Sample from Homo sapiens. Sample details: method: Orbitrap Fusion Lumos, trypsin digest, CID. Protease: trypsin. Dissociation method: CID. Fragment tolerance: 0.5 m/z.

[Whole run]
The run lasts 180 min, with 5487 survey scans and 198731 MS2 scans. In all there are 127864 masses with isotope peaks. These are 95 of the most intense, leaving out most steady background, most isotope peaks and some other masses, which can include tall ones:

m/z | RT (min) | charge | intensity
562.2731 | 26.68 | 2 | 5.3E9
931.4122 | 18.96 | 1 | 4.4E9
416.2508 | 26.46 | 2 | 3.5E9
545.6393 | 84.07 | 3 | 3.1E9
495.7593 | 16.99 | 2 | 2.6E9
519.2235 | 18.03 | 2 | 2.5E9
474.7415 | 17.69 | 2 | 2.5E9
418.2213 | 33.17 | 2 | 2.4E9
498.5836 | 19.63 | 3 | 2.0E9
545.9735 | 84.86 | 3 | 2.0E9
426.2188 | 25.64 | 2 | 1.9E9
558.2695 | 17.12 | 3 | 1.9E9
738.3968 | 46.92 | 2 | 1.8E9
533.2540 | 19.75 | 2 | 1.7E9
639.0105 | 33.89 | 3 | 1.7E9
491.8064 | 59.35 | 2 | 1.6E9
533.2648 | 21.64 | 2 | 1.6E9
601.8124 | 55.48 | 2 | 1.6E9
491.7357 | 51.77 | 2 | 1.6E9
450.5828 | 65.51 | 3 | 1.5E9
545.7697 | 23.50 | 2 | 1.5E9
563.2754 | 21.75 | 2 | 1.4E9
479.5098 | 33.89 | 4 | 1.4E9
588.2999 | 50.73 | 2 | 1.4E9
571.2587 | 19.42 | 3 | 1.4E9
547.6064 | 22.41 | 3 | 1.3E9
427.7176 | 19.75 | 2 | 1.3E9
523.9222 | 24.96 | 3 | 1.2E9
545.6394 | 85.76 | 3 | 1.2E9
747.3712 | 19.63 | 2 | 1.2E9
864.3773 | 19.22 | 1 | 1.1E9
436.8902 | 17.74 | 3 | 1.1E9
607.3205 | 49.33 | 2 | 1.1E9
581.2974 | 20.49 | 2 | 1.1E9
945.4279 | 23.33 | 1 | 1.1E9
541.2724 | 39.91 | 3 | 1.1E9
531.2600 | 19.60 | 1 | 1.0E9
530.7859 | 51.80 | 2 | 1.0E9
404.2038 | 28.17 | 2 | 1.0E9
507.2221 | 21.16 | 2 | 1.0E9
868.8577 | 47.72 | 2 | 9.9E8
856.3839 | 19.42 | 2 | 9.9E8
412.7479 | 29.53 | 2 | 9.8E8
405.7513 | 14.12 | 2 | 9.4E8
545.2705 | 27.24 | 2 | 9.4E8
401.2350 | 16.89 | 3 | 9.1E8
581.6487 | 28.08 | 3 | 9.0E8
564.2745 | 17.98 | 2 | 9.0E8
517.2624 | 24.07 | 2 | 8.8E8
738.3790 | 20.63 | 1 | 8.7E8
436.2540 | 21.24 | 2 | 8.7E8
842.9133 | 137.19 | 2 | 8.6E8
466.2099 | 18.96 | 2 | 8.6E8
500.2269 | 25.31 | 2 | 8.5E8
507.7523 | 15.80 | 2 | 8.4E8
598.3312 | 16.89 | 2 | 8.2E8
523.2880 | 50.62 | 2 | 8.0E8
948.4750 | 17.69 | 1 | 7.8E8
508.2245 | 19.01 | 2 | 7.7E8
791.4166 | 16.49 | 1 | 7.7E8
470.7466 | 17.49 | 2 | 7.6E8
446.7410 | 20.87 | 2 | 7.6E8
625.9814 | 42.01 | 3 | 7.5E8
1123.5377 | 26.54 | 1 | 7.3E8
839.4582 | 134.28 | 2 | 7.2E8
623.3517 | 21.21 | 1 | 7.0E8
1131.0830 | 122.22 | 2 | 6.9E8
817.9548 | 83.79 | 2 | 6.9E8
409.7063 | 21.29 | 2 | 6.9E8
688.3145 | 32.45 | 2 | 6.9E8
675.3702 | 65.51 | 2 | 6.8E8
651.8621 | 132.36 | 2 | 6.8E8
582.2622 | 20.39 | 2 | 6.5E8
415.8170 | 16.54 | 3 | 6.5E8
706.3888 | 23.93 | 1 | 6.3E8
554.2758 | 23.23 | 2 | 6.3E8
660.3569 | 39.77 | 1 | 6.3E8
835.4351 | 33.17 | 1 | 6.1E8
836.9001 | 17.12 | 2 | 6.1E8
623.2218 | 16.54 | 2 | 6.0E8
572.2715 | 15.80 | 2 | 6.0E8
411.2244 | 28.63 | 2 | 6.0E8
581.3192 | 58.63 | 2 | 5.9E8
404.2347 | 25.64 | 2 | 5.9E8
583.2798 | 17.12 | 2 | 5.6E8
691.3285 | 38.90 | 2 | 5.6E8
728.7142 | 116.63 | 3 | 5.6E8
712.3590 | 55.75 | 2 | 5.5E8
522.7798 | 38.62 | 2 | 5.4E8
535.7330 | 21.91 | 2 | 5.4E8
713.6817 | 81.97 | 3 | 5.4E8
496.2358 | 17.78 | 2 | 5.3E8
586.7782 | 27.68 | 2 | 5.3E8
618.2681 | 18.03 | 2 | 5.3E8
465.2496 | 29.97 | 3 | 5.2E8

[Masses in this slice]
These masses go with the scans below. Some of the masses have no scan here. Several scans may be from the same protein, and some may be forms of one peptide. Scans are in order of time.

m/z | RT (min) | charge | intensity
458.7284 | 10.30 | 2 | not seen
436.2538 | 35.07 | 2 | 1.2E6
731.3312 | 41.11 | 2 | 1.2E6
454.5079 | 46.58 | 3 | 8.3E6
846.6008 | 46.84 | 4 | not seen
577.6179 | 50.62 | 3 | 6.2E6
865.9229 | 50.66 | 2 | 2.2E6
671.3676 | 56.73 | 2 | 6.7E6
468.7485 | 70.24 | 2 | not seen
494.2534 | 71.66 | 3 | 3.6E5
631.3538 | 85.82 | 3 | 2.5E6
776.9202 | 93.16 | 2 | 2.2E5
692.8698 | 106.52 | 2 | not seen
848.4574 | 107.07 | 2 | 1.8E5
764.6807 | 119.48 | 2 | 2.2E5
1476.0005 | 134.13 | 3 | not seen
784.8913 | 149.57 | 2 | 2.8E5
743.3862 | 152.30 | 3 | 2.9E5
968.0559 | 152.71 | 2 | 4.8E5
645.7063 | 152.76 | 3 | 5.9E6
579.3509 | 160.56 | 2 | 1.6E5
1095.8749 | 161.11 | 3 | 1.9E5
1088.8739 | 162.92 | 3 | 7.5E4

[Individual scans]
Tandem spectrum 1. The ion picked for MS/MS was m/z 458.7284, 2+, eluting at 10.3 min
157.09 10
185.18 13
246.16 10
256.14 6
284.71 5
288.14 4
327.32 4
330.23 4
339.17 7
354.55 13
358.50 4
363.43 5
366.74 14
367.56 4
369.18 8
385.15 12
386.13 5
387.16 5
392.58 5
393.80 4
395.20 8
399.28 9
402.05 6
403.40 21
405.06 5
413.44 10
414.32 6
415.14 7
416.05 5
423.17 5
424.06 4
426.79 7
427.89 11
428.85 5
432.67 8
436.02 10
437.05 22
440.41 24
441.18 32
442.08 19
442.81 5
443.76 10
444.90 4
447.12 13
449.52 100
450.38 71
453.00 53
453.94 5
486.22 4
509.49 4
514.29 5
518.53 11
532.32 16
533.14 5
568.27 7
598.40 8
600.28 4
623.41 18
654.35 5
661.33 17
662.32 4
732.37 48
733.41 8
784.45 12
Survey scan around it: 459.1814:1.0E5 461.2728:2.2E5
Peptide call: ALAEENRN
Assignment confidence: 99%
From: Alpha-1,6-mannosylglycoprotein 6-beta-N-acetylglucosaminyltransferase A (MGAT5, Q09328)
Assignments: 157.09 = a2, 185.18 = b2, 256.14 = b3, 366.74 = y6++, 385.15 = b4 or y3-H2O, 449.52 = parent-H2O++, 532.32 = y4, 533.14 = y4 iso1, 661.33 = y5, 662.32 = y5 iso1, 732.37 = y6, 733.41 = y6 iso1, 784.45 = b7

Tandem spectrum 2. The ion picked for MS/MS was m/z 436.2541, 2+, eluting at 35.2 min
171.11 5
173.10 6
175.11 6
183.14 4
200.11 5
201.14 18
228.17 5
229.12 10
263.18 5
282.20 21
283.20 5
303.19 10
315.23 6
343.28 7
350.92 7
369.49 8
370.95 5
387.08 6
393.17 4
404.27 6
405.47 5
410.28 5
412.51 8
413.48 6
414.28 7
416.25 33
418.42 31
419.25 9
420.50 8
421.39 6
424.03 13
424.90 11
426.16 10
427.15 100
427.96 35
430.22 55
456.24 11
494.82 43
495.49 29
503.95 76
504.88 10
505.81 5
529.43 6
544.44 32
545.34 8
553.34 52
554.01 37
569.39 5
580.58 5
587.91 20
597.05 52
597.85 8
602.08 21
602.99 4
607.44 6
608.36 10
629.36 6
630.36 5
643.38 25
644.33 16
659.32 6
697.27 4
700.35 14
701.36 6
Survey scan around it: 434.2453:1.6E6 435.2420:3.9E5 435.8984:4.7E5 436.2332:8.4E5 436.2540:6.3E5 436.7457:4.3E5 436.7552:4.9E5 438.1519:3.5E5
Peptide call: LDNILQR
Assignment confidence: 55%
From: Alpha-1,6-mannosylglycoprotein 6-beta-N-acetylglucosaminyltransferase A (MGAT5, Q09328), if the peptide is right
Assignments: 175.11 = y1, 201.14 = a2, 229.12 = b2, 303.19 = y2, 315.23 = a3, 343.28 = b3, 416.25 = y3, 427.15 = parent-H2O++, 456.24 = b4, 529.43 = y4, 569.39 = b5, 643.38 = y5, 697.27 = b6

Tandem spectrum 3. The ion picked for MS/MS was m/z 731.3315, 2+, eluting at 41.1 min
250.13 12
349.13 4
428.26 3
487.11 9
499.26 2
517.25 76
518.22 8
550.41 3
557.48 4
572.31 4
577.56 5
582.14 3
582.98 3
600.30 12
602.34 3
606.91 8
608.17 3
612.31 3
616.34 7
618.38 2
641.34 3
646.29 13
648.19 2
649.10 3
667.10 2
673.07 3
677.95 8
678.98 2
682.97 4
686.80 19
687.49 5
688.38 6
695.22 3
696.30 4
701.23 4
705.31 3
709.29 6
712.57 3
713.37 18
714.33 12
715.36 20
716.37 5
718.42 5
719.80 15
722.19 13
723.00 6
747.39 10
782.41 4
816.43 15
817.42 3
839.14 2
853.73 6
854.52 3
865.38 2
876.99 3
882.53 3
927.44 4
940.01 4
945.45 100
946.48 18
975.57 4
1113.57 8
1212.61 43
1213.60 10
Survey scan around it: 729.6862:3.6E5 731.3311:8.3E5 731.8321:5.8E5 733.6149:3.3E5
Peptide call: AGDKDDITEPAVC[+57.0215]A
Assignment confidence: 99%
From: Junction plakoglobin (JUP, P14923)
Assignments: 250.13 = y2, 349.13 = y3, 487.11 = b5, 499.26 = y5-H2O, 517.25 = y5, 518.22 = y5 iso1, 602.34 = b6, 606.91 = b12++, 646.29 = y6, 686.80 = b13++ or y13-H2O++, 715.36 = b7, 716.37 = b7 iso1, 722.19 = parent-H2O++, 747.39 = y7, 816.43 = b8, 817.42 = b8 iso1, 927.44 = b9-H2O, 945.45 = b9, 946.48 = b9 iso1, 975.57 = y9, 1113.57 = b11, 1212.61 = b12, 1213.60 = b12 iso1

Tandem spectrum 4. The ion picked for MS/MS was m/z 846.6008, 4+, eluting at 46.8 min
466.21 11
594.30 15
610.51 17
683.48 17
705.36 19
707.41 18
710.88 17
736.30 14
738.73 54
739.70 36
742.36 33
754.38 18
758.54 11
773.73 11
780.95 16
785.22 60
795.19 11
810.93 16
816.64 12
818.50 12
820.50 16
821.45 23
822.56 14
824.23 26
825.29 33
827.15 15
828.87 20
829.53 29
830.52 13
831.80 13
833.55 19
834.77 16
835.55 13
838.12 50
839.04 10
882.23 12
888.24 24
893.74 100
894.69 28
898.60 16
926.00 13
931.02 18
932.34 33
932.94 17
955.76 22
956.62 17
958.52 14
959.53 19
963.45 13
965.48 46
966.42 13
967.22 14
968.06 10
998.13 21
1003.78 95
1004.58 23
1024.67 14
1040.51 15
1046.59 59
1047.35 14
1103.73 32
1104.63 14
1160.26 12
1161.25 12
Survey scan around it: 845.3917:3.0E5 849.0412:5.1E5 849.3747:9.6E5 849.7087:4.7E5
Peptide call: SC[+57.0215]KDVDEC[+57.0215]ALGTHN[+0.9840]C[+57.0215]SEAETC[+57.0215]HNIQGSFR
Assignment confidence: 55%
Close rivals: SC[+57.0215]KDVDEC[+57.0215]ALGTHNC[+57.0215]SEAETC[+57.0215]HN[+0.9840]IQGSFR (prob. 35%)
The doubt is over which residue is modified.
From: Fibulin-2 (FBLN2, P98095)
Assignments, assuming the first: 466.21 = y4, 594.30 = y5, 705.36 = b6, 707.41 = y6, 818.50 = y14++, 821.45 = y7, 822.56 = y7 iso1, 893.74 = y23+++, 898.60 = y15++, 932.34 = y24+++, 958.52 = y8, 965.48 = y25+++, 1003.78 = y26+++, 1024.67 = y17++, 1103.73 = y19++, 1160.26 = y20++

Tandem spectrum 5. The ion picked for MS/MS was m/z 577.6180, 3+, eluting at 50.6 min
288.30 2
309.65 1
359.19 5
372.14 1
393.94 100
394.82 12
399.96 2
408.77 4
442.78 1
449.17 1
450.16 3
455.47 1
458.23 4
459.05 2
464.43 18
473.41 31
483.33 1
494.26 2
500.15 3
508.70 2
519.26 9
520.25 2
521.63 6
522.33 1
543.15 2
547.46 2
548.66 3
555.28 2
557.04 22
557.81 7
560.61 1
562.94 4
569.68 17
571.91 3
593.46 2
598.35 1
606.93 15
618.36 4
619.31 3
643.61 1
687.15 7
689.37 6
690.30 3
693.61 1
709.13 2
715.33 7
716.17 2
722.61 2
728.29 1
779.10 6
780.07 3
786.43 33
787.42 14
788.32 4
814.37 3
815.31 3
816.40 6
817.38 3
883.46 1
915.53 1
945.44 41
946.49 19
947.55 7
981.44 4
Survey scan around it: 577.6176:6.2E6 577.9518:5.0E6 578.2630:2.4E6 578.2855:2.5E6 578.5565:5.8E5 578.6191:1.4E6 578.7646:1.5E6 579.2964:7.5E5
Compared with scan 3, this peptide measures about 269.18 Da heavier. The peaks in common include scan 3's b7, b8, b9 and b12++. Moved by the same mass: scan 3's y2 to 519.26 (y4 here), y3 to 618.36 (y5 here), y5 to 786.43 (y7 here).
Peptide call: AGDKDDITEPAVC[+57.0215]ALR
Assignment confidence: 99%
From: Junction plakoglobin (JUP, P14923)
Assignments: 288.30 = y2, 359.19 = y3, 393.94 = y7++, 408.77 = b8++, 458.23 = y8++, 464.43 = b9-H2O++, 473.41 = b9++, 519.26 = y4, 520.25 = y4 iso1, 557.04 = y10-NH3++ or b11++, 606.93 = b12++, 618.36 = y5, 689.37 = y6, 690.30 = y6 iso1, 715.33 = b7, 716.17 = b7 iso1, 779.10 = b15++, 786.43 = y7, 787.42 = y7 iso1, 816.40 = b8, 817.38 = b8 iso1, 945.44 = b9, 946.49 = b9 iso1

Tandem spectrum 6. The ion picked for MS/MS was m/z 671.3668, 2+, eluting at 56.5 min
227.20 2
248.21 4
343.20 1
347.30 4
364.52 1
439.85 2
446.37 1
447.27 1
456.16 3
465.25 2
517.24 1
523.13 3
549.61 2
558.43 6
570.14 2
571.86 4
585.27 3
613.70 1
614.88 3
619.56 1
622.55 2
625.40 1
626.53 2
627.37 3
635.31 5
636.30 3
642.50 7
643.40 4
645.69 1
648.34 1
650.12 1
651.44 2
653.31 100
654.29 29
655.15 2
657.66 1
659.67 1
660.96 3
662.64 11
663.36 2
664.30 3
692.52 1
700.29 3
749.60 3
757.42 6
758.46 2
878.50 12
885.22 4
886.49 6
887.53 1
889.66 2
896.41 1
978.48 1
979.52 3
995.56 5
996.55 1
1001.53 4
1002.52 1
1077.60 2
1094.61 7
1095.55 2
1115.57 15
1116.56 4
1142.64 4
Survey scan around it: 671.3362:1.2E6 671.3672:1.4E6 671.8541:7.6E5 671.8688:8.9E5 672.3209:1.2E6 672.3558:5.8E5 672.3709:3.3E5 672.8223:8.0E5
Peptide call: LLNDEDPVVVTK
Assignment confidence: 99%
From: Junction plakoglobin (JUP, P14923)
Assignments: 248.21 = y2, 347.30 = y3, 446.37 = y4, 456.16 = b4, 558.43 = y10++, 585.27 = b5, 614.88 = y11++, 642.50 = y6, 643.40 = y6 iso1, 662.64 = parent-H2O++, 700.29 = b6, 757.42 = y7, 758.46 = y7 iso1, 878.50 = b8-H2O, 886.49 = y8, 887.53 = y8 iso1, 995.56 = b9, 996.55 = b9 iso1, 1001.53 = y9, 1002.52 = y9 iso1, 1094.61 = b10, 1095.55 = b10 iso1, 1115.57 = y10, 1116.56 = y10 iso1

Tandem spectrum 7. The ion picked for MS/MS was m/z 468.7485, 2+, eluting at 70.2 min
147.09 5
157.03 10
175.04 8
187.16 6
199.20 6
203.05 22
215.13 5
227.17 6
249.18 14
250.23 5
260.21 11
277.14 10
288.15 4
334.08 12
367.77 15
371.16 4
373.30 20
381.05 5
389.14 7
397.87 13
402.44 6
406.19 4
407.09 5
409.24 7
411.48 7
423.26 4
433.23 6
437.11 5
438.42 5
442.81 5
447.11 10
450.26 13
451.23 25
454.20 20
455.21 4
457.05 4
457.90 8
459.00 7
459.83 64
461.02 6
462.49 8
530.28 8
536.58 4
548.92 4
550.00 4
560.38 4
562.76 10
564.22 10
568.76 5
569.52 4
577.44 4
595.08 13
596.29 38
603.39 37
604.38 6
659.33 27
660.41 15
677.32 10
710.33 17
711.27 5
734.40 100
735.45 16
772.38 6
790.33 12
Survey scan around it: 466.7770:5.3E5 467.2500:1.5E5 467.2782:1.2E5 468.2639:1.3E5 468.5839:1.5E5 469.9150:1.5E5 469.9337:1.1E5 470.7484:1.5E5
Peptide call: SDMMVLLK
Assignment confidence: 98%
From: Retinoid-inducible serine carboxypeptidase (SCPEP1, Q9HB40)
Assignments: 147.09 = y1, 175.04 = a2, 203.05 = b2, 260.21 = y2, 334.08 = b3, 367.77 = y6++, 373.30 = y3, 437.11 = a4, 447.11 = b4-H2O, 459.83 = parent-H2O++, 564.22 = b5, 603.39 = y5, 604.38 = y5 iso1, 659.33 = b6-H2O, 660.41 = b6-H2O iso1, 677.32 = b6, 734.40 = y6, 735.45 = y6 iso1, 772.38 = b7-H2O, 790.33 = b7

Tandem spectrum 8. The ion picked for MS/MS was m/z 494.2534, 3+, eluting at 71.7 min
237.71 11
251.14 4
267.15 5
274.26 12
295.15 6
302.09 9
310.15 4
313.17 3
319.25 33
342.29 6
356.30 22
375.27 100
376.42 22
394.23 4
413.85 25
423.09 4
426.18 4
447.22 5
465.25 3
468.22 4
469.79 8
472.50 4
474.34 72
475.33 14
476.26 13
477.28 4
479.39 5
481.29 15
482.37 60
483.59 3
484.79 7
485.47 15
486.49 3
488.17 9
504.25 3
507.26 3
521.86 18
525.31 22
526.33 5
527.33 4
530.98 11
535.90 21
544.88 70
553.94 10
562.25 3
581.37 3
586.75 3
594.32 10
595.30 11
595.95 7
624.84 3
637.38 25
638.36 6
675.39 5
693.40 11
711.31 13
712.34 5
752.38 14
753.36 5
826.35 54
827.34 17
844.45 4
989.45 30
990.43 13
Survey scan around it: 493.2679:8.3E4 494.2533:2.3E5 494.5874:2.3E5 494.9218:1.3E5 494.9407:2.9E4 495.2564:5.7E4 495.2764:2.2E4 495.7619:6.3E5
Peptide call: EGKEVWDYVTVR
Assignment confidence: 99%
From: Retinoid-inducible serine carboxypeptidase (SCPEP1, Q9HB40)
Assignments: 237.71 = y4++, 274.26 = y2, 319.25 = y5++, 356.30 = b6-H2O++, 375.27 = y3, 376.42 = y3 iso1, 413.85 = b7-H2O++, 426.18 = b4-H2O, 469.79 = y7++, 474.34 = y4, 475.33 = y4 iso1, 504.25 = b8++, 525.31 = b5-H2O, 544.88 = b9-H2O++, 553.94 = b9++, 595.30 = b10-H2O++, 637.38 = y5, 638.36 = y5 iso1, 752.38 = y6, 753.36 = y6 iso1, 844.45 = b7, 989.45 = b8-H2O, 990.43 = b8-H2O iso1

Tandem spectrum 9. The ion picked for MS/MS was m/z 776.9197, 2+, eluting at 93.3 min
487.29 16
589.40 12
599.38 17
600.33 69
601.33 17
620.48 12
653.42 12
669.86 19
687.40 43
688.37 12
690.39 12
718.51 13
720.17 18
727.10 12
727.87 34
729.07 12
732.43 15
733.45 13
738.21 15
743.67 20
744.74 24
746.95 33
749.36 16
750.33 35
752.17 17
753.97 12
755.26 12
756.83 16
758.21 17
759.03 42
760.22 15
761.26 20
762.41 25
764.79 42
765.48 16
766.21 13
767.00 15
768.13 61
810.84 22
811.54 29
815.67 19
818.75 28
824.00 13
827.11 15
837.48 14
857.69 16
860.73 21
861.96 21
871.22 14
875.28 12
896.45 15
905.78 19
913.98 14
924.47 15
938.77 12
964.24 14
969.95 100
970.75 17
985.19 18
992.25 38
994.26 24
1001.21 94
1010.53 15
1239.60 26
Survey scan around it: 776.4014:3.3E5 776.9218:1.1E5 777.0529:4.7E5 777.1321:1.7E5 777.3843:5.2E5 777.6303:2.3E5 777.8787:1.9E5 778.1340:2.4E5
Peptide call: TLVTQNSGVEALIHA
Assignment confidence: 55%
From: Junction plakoglobin (JUP, P14923), if the peptide is right
Assignments: 620.48 = y12++, 653.42 = y6, 669.86 = y13++, 768.13 = parent-H2O++, 896.45 = y9, 1010.53 = y10, 1239.60 = y12

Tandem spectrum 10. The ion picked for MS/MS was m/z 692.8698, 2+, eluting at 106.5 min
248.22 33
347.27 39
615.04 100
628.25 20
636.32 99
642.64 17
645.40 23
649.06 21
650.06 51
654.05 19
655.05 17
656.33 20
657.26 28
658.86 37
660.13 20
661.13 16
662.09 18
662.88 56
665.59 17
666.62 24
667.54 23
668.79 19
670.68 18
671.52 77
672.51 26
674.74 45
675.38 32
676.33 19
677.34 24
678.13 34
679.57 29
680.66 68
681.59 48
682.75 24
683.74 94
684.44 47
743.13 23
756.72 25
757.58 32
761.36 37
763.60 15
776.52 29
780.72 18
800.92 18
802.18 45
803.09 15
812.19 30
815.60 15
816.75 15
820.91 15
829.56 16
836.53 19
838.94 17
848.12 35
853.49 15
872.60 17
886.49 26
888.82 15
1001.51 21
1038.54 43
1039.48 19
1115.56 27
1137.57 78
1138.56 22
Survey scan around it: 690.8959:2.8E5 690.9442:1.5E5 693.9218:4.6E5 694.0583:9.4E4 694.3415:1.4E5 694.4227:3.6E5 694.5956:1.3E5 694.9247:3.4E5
Relative to scan 6, the neutral mass is about 43.01 Da heavier. Shared peaks include that scan's y2, y3, y7, y8, y9, y10 and y11++. Moved by the same mass: that scan's b5 to 628.25, b9 to 1038.54, b10 to 1137.57.
Peptide call: [+43.0058]-LLNDEDPVVVTK
Assignment confidence: 85%
From: Junction plakoglobin (JUP, P14923)
Assignments: 248.22 = y2, 347.27 = y3, 615.04 = y11++, 628.25 = b5, 683.74 = parent-H2O++, 757.58 = y7, 886.49 = y8, 1001.51 = y9, 1038.54 = b9, 1039.48 = b9 iso1, 1115.56 = y10, 1137.57 = b10, 1138.56 = b10 iso1

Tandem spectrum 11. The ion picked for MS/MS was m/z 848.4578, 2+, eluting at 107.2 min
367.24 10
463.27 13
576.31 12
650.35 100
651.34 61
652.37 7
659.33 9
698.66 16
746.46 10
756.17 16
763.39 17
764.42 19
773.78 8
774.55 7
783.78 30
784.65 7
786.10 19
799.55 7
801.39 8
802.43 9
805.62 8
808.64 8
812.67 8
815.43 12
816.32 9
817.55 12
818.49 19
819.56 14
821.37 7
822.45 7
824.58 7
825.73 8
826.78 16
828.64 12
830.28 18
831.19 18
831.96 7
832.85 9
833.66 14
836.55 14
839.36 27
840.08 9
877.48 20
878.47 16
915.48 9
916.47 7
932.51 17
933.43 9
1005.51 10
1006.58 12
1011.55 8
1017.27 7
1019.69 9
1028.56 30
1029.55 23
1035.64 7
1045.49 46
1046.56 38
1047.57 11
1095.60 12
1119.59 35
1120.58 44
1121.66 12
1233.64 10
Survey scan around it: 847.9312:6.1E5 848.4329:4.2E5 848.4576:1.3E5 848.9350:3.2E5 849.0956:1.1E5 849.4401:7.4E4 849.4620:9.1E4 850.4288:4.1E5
Peptide call: FVQLLYSSVENIQR
Assignment confidence: 50%
From: Junction plakoglobin (JUP, P14923), if the peptide is right
Assignments: 659.33 = y5, 746.46 = b6-H2O, 764.42 = b6, 839.36 = parent-H2O++, 915.48 = y8-NH3, 932.51 = y8, 933.43 = y8 iso1, 1019.69 = b9-H2O, 1095.60 = y9

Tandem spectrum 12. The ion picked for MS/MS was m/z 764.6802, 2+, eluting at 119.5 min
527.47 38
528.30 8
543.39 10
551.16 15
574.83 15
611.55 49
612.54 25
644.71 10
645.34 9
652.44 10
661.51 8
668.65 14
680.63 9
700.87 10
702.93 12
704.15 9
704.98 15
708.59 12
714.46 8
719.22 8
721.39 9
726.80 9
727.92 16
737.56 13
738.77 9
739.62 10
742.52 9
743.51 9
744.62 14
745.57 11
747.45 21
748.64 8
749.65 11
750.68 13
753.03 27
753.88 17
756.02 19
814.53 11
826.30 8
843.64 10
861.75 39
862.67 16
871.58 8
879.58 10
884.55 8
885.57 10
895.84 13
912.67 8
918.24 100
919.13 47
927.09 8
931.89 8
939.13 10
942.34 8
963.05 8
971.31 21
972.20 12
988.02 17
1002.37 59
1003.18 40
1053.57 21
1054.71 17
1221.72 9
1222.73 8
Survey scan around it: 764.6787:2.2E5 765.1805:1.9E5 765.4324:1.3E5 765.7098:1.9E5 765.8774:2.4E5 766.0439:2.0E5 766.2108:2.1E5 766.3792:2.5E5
Peptide call: no peptide assigned

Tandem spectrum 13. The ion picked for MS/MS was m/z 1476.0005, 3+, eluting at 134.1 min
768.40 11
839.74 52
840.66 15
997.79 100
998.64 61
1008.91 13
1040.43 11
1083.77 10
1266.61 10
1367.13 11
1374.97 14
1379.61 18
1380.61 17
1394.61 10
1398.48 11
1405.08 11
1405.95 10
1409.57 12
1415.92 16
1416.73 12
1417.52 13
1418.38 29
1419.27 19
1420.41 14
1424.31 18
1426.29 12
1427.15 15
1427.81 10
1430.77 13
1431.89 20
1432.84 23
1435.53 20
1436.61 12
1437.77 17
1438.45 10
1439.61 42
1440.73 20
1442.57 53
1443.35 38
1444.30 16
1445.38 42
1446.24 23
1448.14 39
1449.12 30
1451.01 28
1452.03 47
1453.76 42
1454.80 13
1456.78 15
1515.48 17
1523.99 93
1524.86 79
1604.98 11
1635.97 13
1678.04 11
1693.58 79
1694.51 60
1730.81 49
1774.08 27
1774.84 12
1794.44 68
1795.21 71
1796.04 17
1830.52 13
Peptide call: ISC[+57.0215]QFMLC[+57.0215]PELPPNC[+57.0215]IEAVVVADSC[+57.0215]PQC[+57.0215]GQVGC[+57.0215]VHAGHK picked at isotope +1
Assignment confidence: 20%
Close rivals: ISC[+57.0215]QFMLC[+57.0215]PELPPNC[+57.0215]IEAVVVADSC[+57.0215]PQC[+57.0215]GQ[+0.9840]VGC[+57.0215]VHAGHK (prob. 15%); ISC[+57.0215]QFMLC[+57.0215]PELPPNC[+57.0215]IEAVVVADSC[+57.0215]PQ[+0.9840]C[+57.0215]GQVGC[+57.0215]VHAGHK (prob. 10%); ISC[+57.0215]QFMLC[+57.0215]PELPPN[+0.9840]C[+57.0215]IEAVVVADSC[+57.0215]PQC[+57.0215]GQVGC[+57.0215]VHAGHK (prob. 10%)
From: Fibulin-2 (FBLN2, P98095), if the peptide is right
Assignments, assuming the first: 1040.43 = b8, 1083.77 = y20++, 1266.61 = b10, 1379.61 = b11, 1380.61 = b11 iso1, 1437.77 = y13, 1523.99 = y28++, 1693.58 = y31++

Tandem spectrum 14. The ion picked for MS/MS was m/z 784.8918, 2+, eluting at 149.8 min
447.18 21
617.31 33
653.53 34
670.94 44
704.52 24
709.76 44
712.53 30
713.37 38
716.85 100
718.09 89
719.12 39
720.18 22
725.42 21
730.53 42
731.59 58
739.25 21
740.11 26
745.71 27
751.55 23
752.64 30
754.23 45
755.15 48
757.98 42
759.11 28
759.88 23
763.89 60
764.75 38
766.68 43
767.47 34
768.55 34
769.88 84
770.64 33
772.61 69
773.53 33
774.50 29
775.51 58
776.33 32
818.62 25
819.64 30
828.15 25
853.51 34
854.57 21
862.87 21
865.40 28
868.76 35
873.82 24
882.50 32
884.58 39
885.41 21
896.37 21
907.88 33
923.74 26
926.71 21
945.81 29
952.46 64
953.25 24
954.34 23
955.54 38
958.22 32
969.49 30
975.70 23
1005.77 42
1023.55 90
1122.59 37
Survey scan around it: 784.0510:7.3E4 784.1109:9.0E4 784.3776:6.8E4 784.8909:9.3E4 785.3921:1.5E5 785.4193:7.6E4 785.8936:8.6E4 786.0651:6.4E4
Peptide call: DLAM[+15.9949]VASDMM[+15.9949]VLLK
Assignment confidence: 50%
Close rivals: DLAM[+15.9949]VASDM[+15.9949]MVLLK (prob. 35%)
The doubt is over which residue is modified.
From: Retinoid-inducible serine carboxypeptidase (SCPEP1, Q9HB40)
Assignments, assuming the first: 447.18 = b4, 617.31 = b6, 670.94 = y12++, 704.52 = b7, 865.40 = y7, 952.46 = y8, 1023.55 = y9, 1122.59 = y10

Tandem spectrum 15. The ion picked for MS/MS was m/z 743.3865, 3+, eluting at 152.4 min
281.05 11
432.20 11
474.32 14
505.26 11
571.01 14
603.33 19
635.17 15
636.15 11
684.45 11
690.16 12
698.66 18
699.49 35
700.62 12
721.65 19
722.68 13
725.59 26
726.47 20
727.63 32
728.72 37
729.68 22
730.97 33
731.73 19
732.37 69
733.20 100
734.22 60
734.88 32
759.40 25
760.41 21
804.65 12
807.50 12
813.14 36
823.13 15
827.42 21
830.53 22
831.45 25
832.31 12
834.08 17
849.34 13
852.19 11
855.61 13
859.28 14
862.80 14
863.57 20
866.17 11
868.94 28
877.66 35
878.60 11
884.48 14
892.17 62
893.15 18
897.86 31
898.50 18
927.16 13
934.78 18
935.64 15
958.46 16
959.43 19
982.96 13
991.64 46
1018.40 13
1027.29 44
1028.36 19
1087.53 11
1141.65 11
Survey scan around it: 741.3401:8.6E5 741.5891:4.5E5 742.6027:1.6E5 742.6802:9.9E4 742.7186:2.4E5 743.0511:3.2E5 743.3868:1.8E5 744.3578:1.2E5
Peptide call: NDEALRQLEAELGAERSGLR picked at isotope +1
Assignment confidence: 55%
From: Sepiapterin reductase (SPR, P35270), if the peptide is right
Assignments: 432.20 = y4, 571.01 = b10++ or y11-H2O++, 699.49 = b6, 700.62 = b6 iso1, 827.42 = b7, 898.50 = b16++, 958.46 = y9, 1027.29 = b19++, 1087.53 = y10

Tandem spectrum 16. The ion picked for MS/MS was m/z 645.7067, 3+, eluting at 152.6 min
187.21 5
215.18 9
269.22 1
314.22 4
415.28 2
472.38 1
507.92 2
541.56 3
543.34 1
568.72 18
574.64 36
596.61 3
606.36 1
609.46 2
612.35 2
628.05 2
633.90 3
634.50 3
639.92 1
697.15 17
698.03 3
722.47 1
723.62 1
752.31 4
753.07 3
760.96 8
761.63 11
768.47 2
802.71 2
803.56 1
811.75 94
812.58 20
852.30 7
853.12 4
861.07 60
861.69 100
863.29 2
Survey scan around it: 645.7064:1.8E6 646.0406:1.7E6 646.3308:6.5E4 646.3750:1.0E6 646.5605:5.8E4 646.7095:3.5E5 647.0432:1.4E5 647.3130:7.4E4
Peptide call: TLVTQNSGVEALIHAILR
Assignment confidence: 99%
From: Junction plakoglobin (JUP, P14923)
Assignments: 187.21 = a2, 215.18 = b2, 314.22 = b3, 507.92 = y14+++, 568.72 = y16-H2O+++ or y16-NH3+++, 574.64 = y16+++, 596.61 = y11++, 609.46 = y5, 612.35 = y17+++, 697.15 = y13++, 760.96 = y14++, 802.71 = y15-H2O++, 811.75 = y15++, 861.07 = y16++

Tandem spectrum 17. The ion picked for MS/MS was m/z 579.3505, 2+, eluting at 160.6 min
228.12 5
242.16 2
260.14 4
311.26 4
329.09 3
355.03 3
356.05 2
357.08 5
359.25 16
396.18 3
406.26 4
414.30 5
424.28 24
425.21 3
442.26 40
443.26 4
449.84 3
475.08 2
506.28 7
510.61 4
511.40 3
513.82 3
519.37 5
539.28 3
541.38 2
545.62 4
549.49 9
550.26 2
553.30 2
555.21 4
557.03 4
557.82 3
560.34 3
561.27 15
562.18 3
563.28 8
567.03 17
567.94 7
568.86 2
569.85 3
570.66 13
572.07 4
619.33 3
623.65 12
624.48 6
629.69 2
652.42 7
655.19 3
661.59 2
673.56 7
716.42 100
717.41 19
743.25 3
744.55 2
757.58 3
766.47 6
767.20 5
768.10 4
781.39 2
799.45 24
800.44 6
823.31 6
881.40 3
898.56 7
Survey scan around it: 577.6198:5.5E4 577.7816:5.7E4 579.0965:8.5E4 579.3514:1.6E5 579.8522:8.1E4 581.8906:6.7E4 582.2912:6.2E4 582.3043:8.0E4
Peptide call: LNTIPLFVQL
Assignment confidence: 99%
From: Junction plakoglobin (JUP, P14923) (or a close relative)
Assignments: 228.12 = b2, 242.16 = y2-H2O, 260.14 = y2, 311.26 = b3-H2O, 329.09 = b3, 359.25 = y3, 414.30 = a4, 424.28 = b4-H2O, 442.26 = b4, 443.26 = b4 iso1, 506.28 = y4, 539.28 = b5, 570.66 = parent-H2O++, 619.33 = y5, 652.42 = b6, 716.42 = y6, 717.41 = y6 iso1, 781.39 = b7-H2O, 799.45 = b7, 800.44 = b7 iso1, 898.56 = b8

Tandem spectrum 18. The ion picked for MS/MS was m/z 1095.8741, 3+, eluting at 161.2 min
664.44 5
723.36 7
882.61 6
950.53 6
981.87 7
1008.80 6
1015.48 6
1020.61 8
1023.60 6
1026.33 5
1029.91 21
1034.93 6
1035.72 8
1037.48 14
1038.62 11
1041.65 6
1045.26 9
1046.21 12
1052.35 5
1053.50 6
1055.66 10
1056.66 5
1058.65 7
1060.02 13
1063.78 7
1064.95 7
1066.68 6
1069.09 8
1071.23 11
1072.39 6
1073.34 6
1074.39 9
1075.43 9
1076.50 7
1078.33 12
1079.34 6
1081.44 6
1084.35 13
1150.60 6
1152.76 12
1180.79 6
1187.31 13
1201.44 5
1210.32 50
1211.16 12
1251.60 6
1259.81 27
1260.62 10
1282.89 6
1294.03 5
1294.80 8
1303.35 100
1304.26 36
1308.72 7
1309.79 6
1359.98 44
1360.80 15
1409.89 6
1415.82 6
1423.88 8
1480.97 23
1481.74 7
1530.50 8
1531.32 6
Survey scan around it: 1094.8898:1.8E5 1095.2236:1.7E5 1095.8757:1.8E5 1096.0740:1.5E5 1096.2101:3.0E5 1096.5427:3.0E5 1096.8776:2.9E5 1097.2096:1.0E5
Peptide call: ILVNQLSVDDVNVLTC[+57.0215]ATGTLSNLTC[+57.0215]NNSK plus a sodium ion in place of a proton (+21.982 Da), site not determined
Assignment confidence: 90%
From: Junction plakoglobin (JUP, P14923)
Assignments: 664.44 = b6-NH3, 723.36 = y6, 950.53 = y8, 1037.48 = y9, 1038.62 = y9 iso1, 1084.35 = y20++, 1150.60 = y10, 1152.76 = y21++, 1210.32 = y22++, 1251.60 = y11, 1259.81 = y23++, 1303.35 = y24++, 1308.72 = y12, 1309.79 = y12 iso1, 1359.98 = y25++, 1423.88 = y26++, 1480.97 = y27++, 1530.50 = y28++

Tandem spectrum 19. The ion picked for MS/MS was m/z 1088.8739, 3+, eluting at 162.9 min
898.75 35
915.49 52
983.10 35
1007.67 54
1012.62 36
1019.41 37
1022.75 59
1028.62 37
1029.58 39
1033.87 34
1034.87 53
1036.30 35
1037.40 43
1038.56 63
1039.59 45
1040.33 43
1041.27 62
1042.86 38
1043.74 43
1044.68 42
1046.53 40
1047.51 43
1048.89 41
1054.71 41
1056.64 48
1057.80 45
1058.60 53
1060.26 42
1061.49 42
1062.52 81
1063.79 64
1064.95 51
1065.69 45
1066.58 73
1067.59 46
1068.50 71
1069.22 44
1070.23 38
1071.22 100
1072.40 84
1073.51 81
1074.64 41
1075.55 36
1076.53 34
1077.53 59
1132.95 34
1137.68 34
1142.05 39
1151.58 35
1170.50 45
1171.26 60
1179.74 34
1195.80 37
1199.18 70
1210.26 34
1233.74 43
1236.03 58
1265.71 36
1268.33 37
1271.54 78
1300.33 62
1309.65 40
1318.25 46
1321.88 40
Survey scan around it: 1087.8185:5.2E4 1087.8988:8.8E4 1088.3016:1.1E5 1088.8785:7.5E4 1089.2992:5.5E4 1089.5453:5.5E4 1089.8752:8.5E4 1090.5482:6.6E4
Peptide call: ILVNQLSVDDVNVLTC[+57.0215]ATGTLSN[+0.9840]LTC[+57.0215]NNSK
Assignment confidence: 25%
Close rivals: ILVNQLSVDDVNVLTC[+57.0215]ATGTLSNLTC[+57.0215]N[+0.9840]NSK (prob. 10%); ILVNQLSVDDVNVLTC[+57.0215]ATGTLSNLTC[+57.0215]NN[+0.9840]SK (prob. 10%)
The doubt is over which residue is modified.
From: Junction plakoglobin (JUP, P14923), if the peptide is right
Assignments, assuming the first: 1038.56 = y9, 1039.59 = y9 iso1, 1142.05 = y21++, 1151.58 = y10, 1309.65 = y12

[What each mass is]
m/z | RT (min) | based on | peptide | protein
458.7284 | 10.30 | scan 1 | ALAEENRN | MGAT5
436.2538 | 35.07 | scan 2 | LDNILQR (uncertain) | MGAT5, if the peptide is right
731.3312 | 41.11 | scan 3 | AGDKDDITEPAVC[+57.0215]A | JUP
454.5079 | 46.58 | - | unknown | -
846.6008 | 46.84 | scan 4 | SC[+57.0215]KDVDEC[+57.0215]ALGTHN[+0.9840]C[+57.0215]SEAETC[+57.0215]HNIQGSFR (site uncertain) | FBLN2
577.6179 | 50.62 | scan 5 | AGDKDDITEPAVC[+57.0215]ALR | JUP
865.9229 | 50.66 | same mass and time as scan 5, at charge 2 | AGDKDDITEPAVC[+57.0215]ALR | JUP
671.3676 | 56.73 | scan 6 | LLNDEDPVVVTK | JUP
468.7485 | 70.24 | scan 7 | SDMMVLLK | SCPEP1
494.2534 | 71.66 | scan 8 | EGKEVWDYVTVR | SCPEP1
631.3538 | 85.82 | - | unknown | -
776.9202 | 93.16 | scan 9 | TLVTQNSGVEALIHA (uncertain) | JUP, if the peptide is right
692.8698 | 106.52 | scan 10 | [+43.0058]-LLNDEDPVVVTK | JUP
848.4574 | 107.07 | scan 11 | FVQLLYSSVENIQR (uncertain) | JUP, if the peptide is right
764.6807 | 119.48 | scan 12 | unknown | -
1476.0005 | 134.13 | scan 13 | ISC[+57.0215]QFMLC[+57.0215]PELPPNC[+57.0215]IEAVVVADSC[+57.0215]PQC[+57.0215]GQVGC[+57.0215]VHAGHK picked at isotope +1 (only a guess) | FBLN2, if the peptide is right
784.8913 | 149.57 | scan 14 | DLAM[+15.9949]VASDMM[+15.9949]VLLK (site uncertain) | SCPEP1
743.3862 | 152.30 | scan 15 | NDEALRQLEAELGAERSGLR picked at isotope +1 (uncertain) | SPR, if the peptide is right
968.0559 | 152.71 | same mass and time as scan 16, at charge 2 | TLVTQNSGVEALIHAILR | JUP
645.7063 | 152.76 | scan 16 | TLVTQNSGVEALIHAILR | JUP
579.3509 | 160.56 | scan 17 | LNTIPLFVQL | JUP (or a close relative)
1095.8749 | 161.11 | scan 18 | ILVNQLSVDDVNVLTC[+57.0215]ATGTLSNLTC[+57.0215]NNSK, carrying a sodium ion in place of a proton (+21.982 Da) at an undetermined site | JUP
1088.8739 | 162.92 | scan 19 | ILVNQLSVDDVNVLTC[+57.0215]ATGTLSN[+0.9840]LTC[+57.0215]NNSK (only a guess) | JUP, if the peptide is right

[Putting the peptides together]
- Scans 3, 5, 6, 10, 16, 17 and 18: 6 peptides of Junction plakoglobin (JUP, P14923). These scans cover residues 150-161, 395-424, 427-460 and 583-592 of its 745 residues. 1 of the peptides could also come from a close relative. Scans 9, 11 and 19 may belong here too.
- Scans 7, 8 and 14: 3 peptides of Retinoid-inducible serine carboxypeptidase (SCPEP1, Q9HB40). These scans cover residues 35-46 and 134-147 of its 452 residues.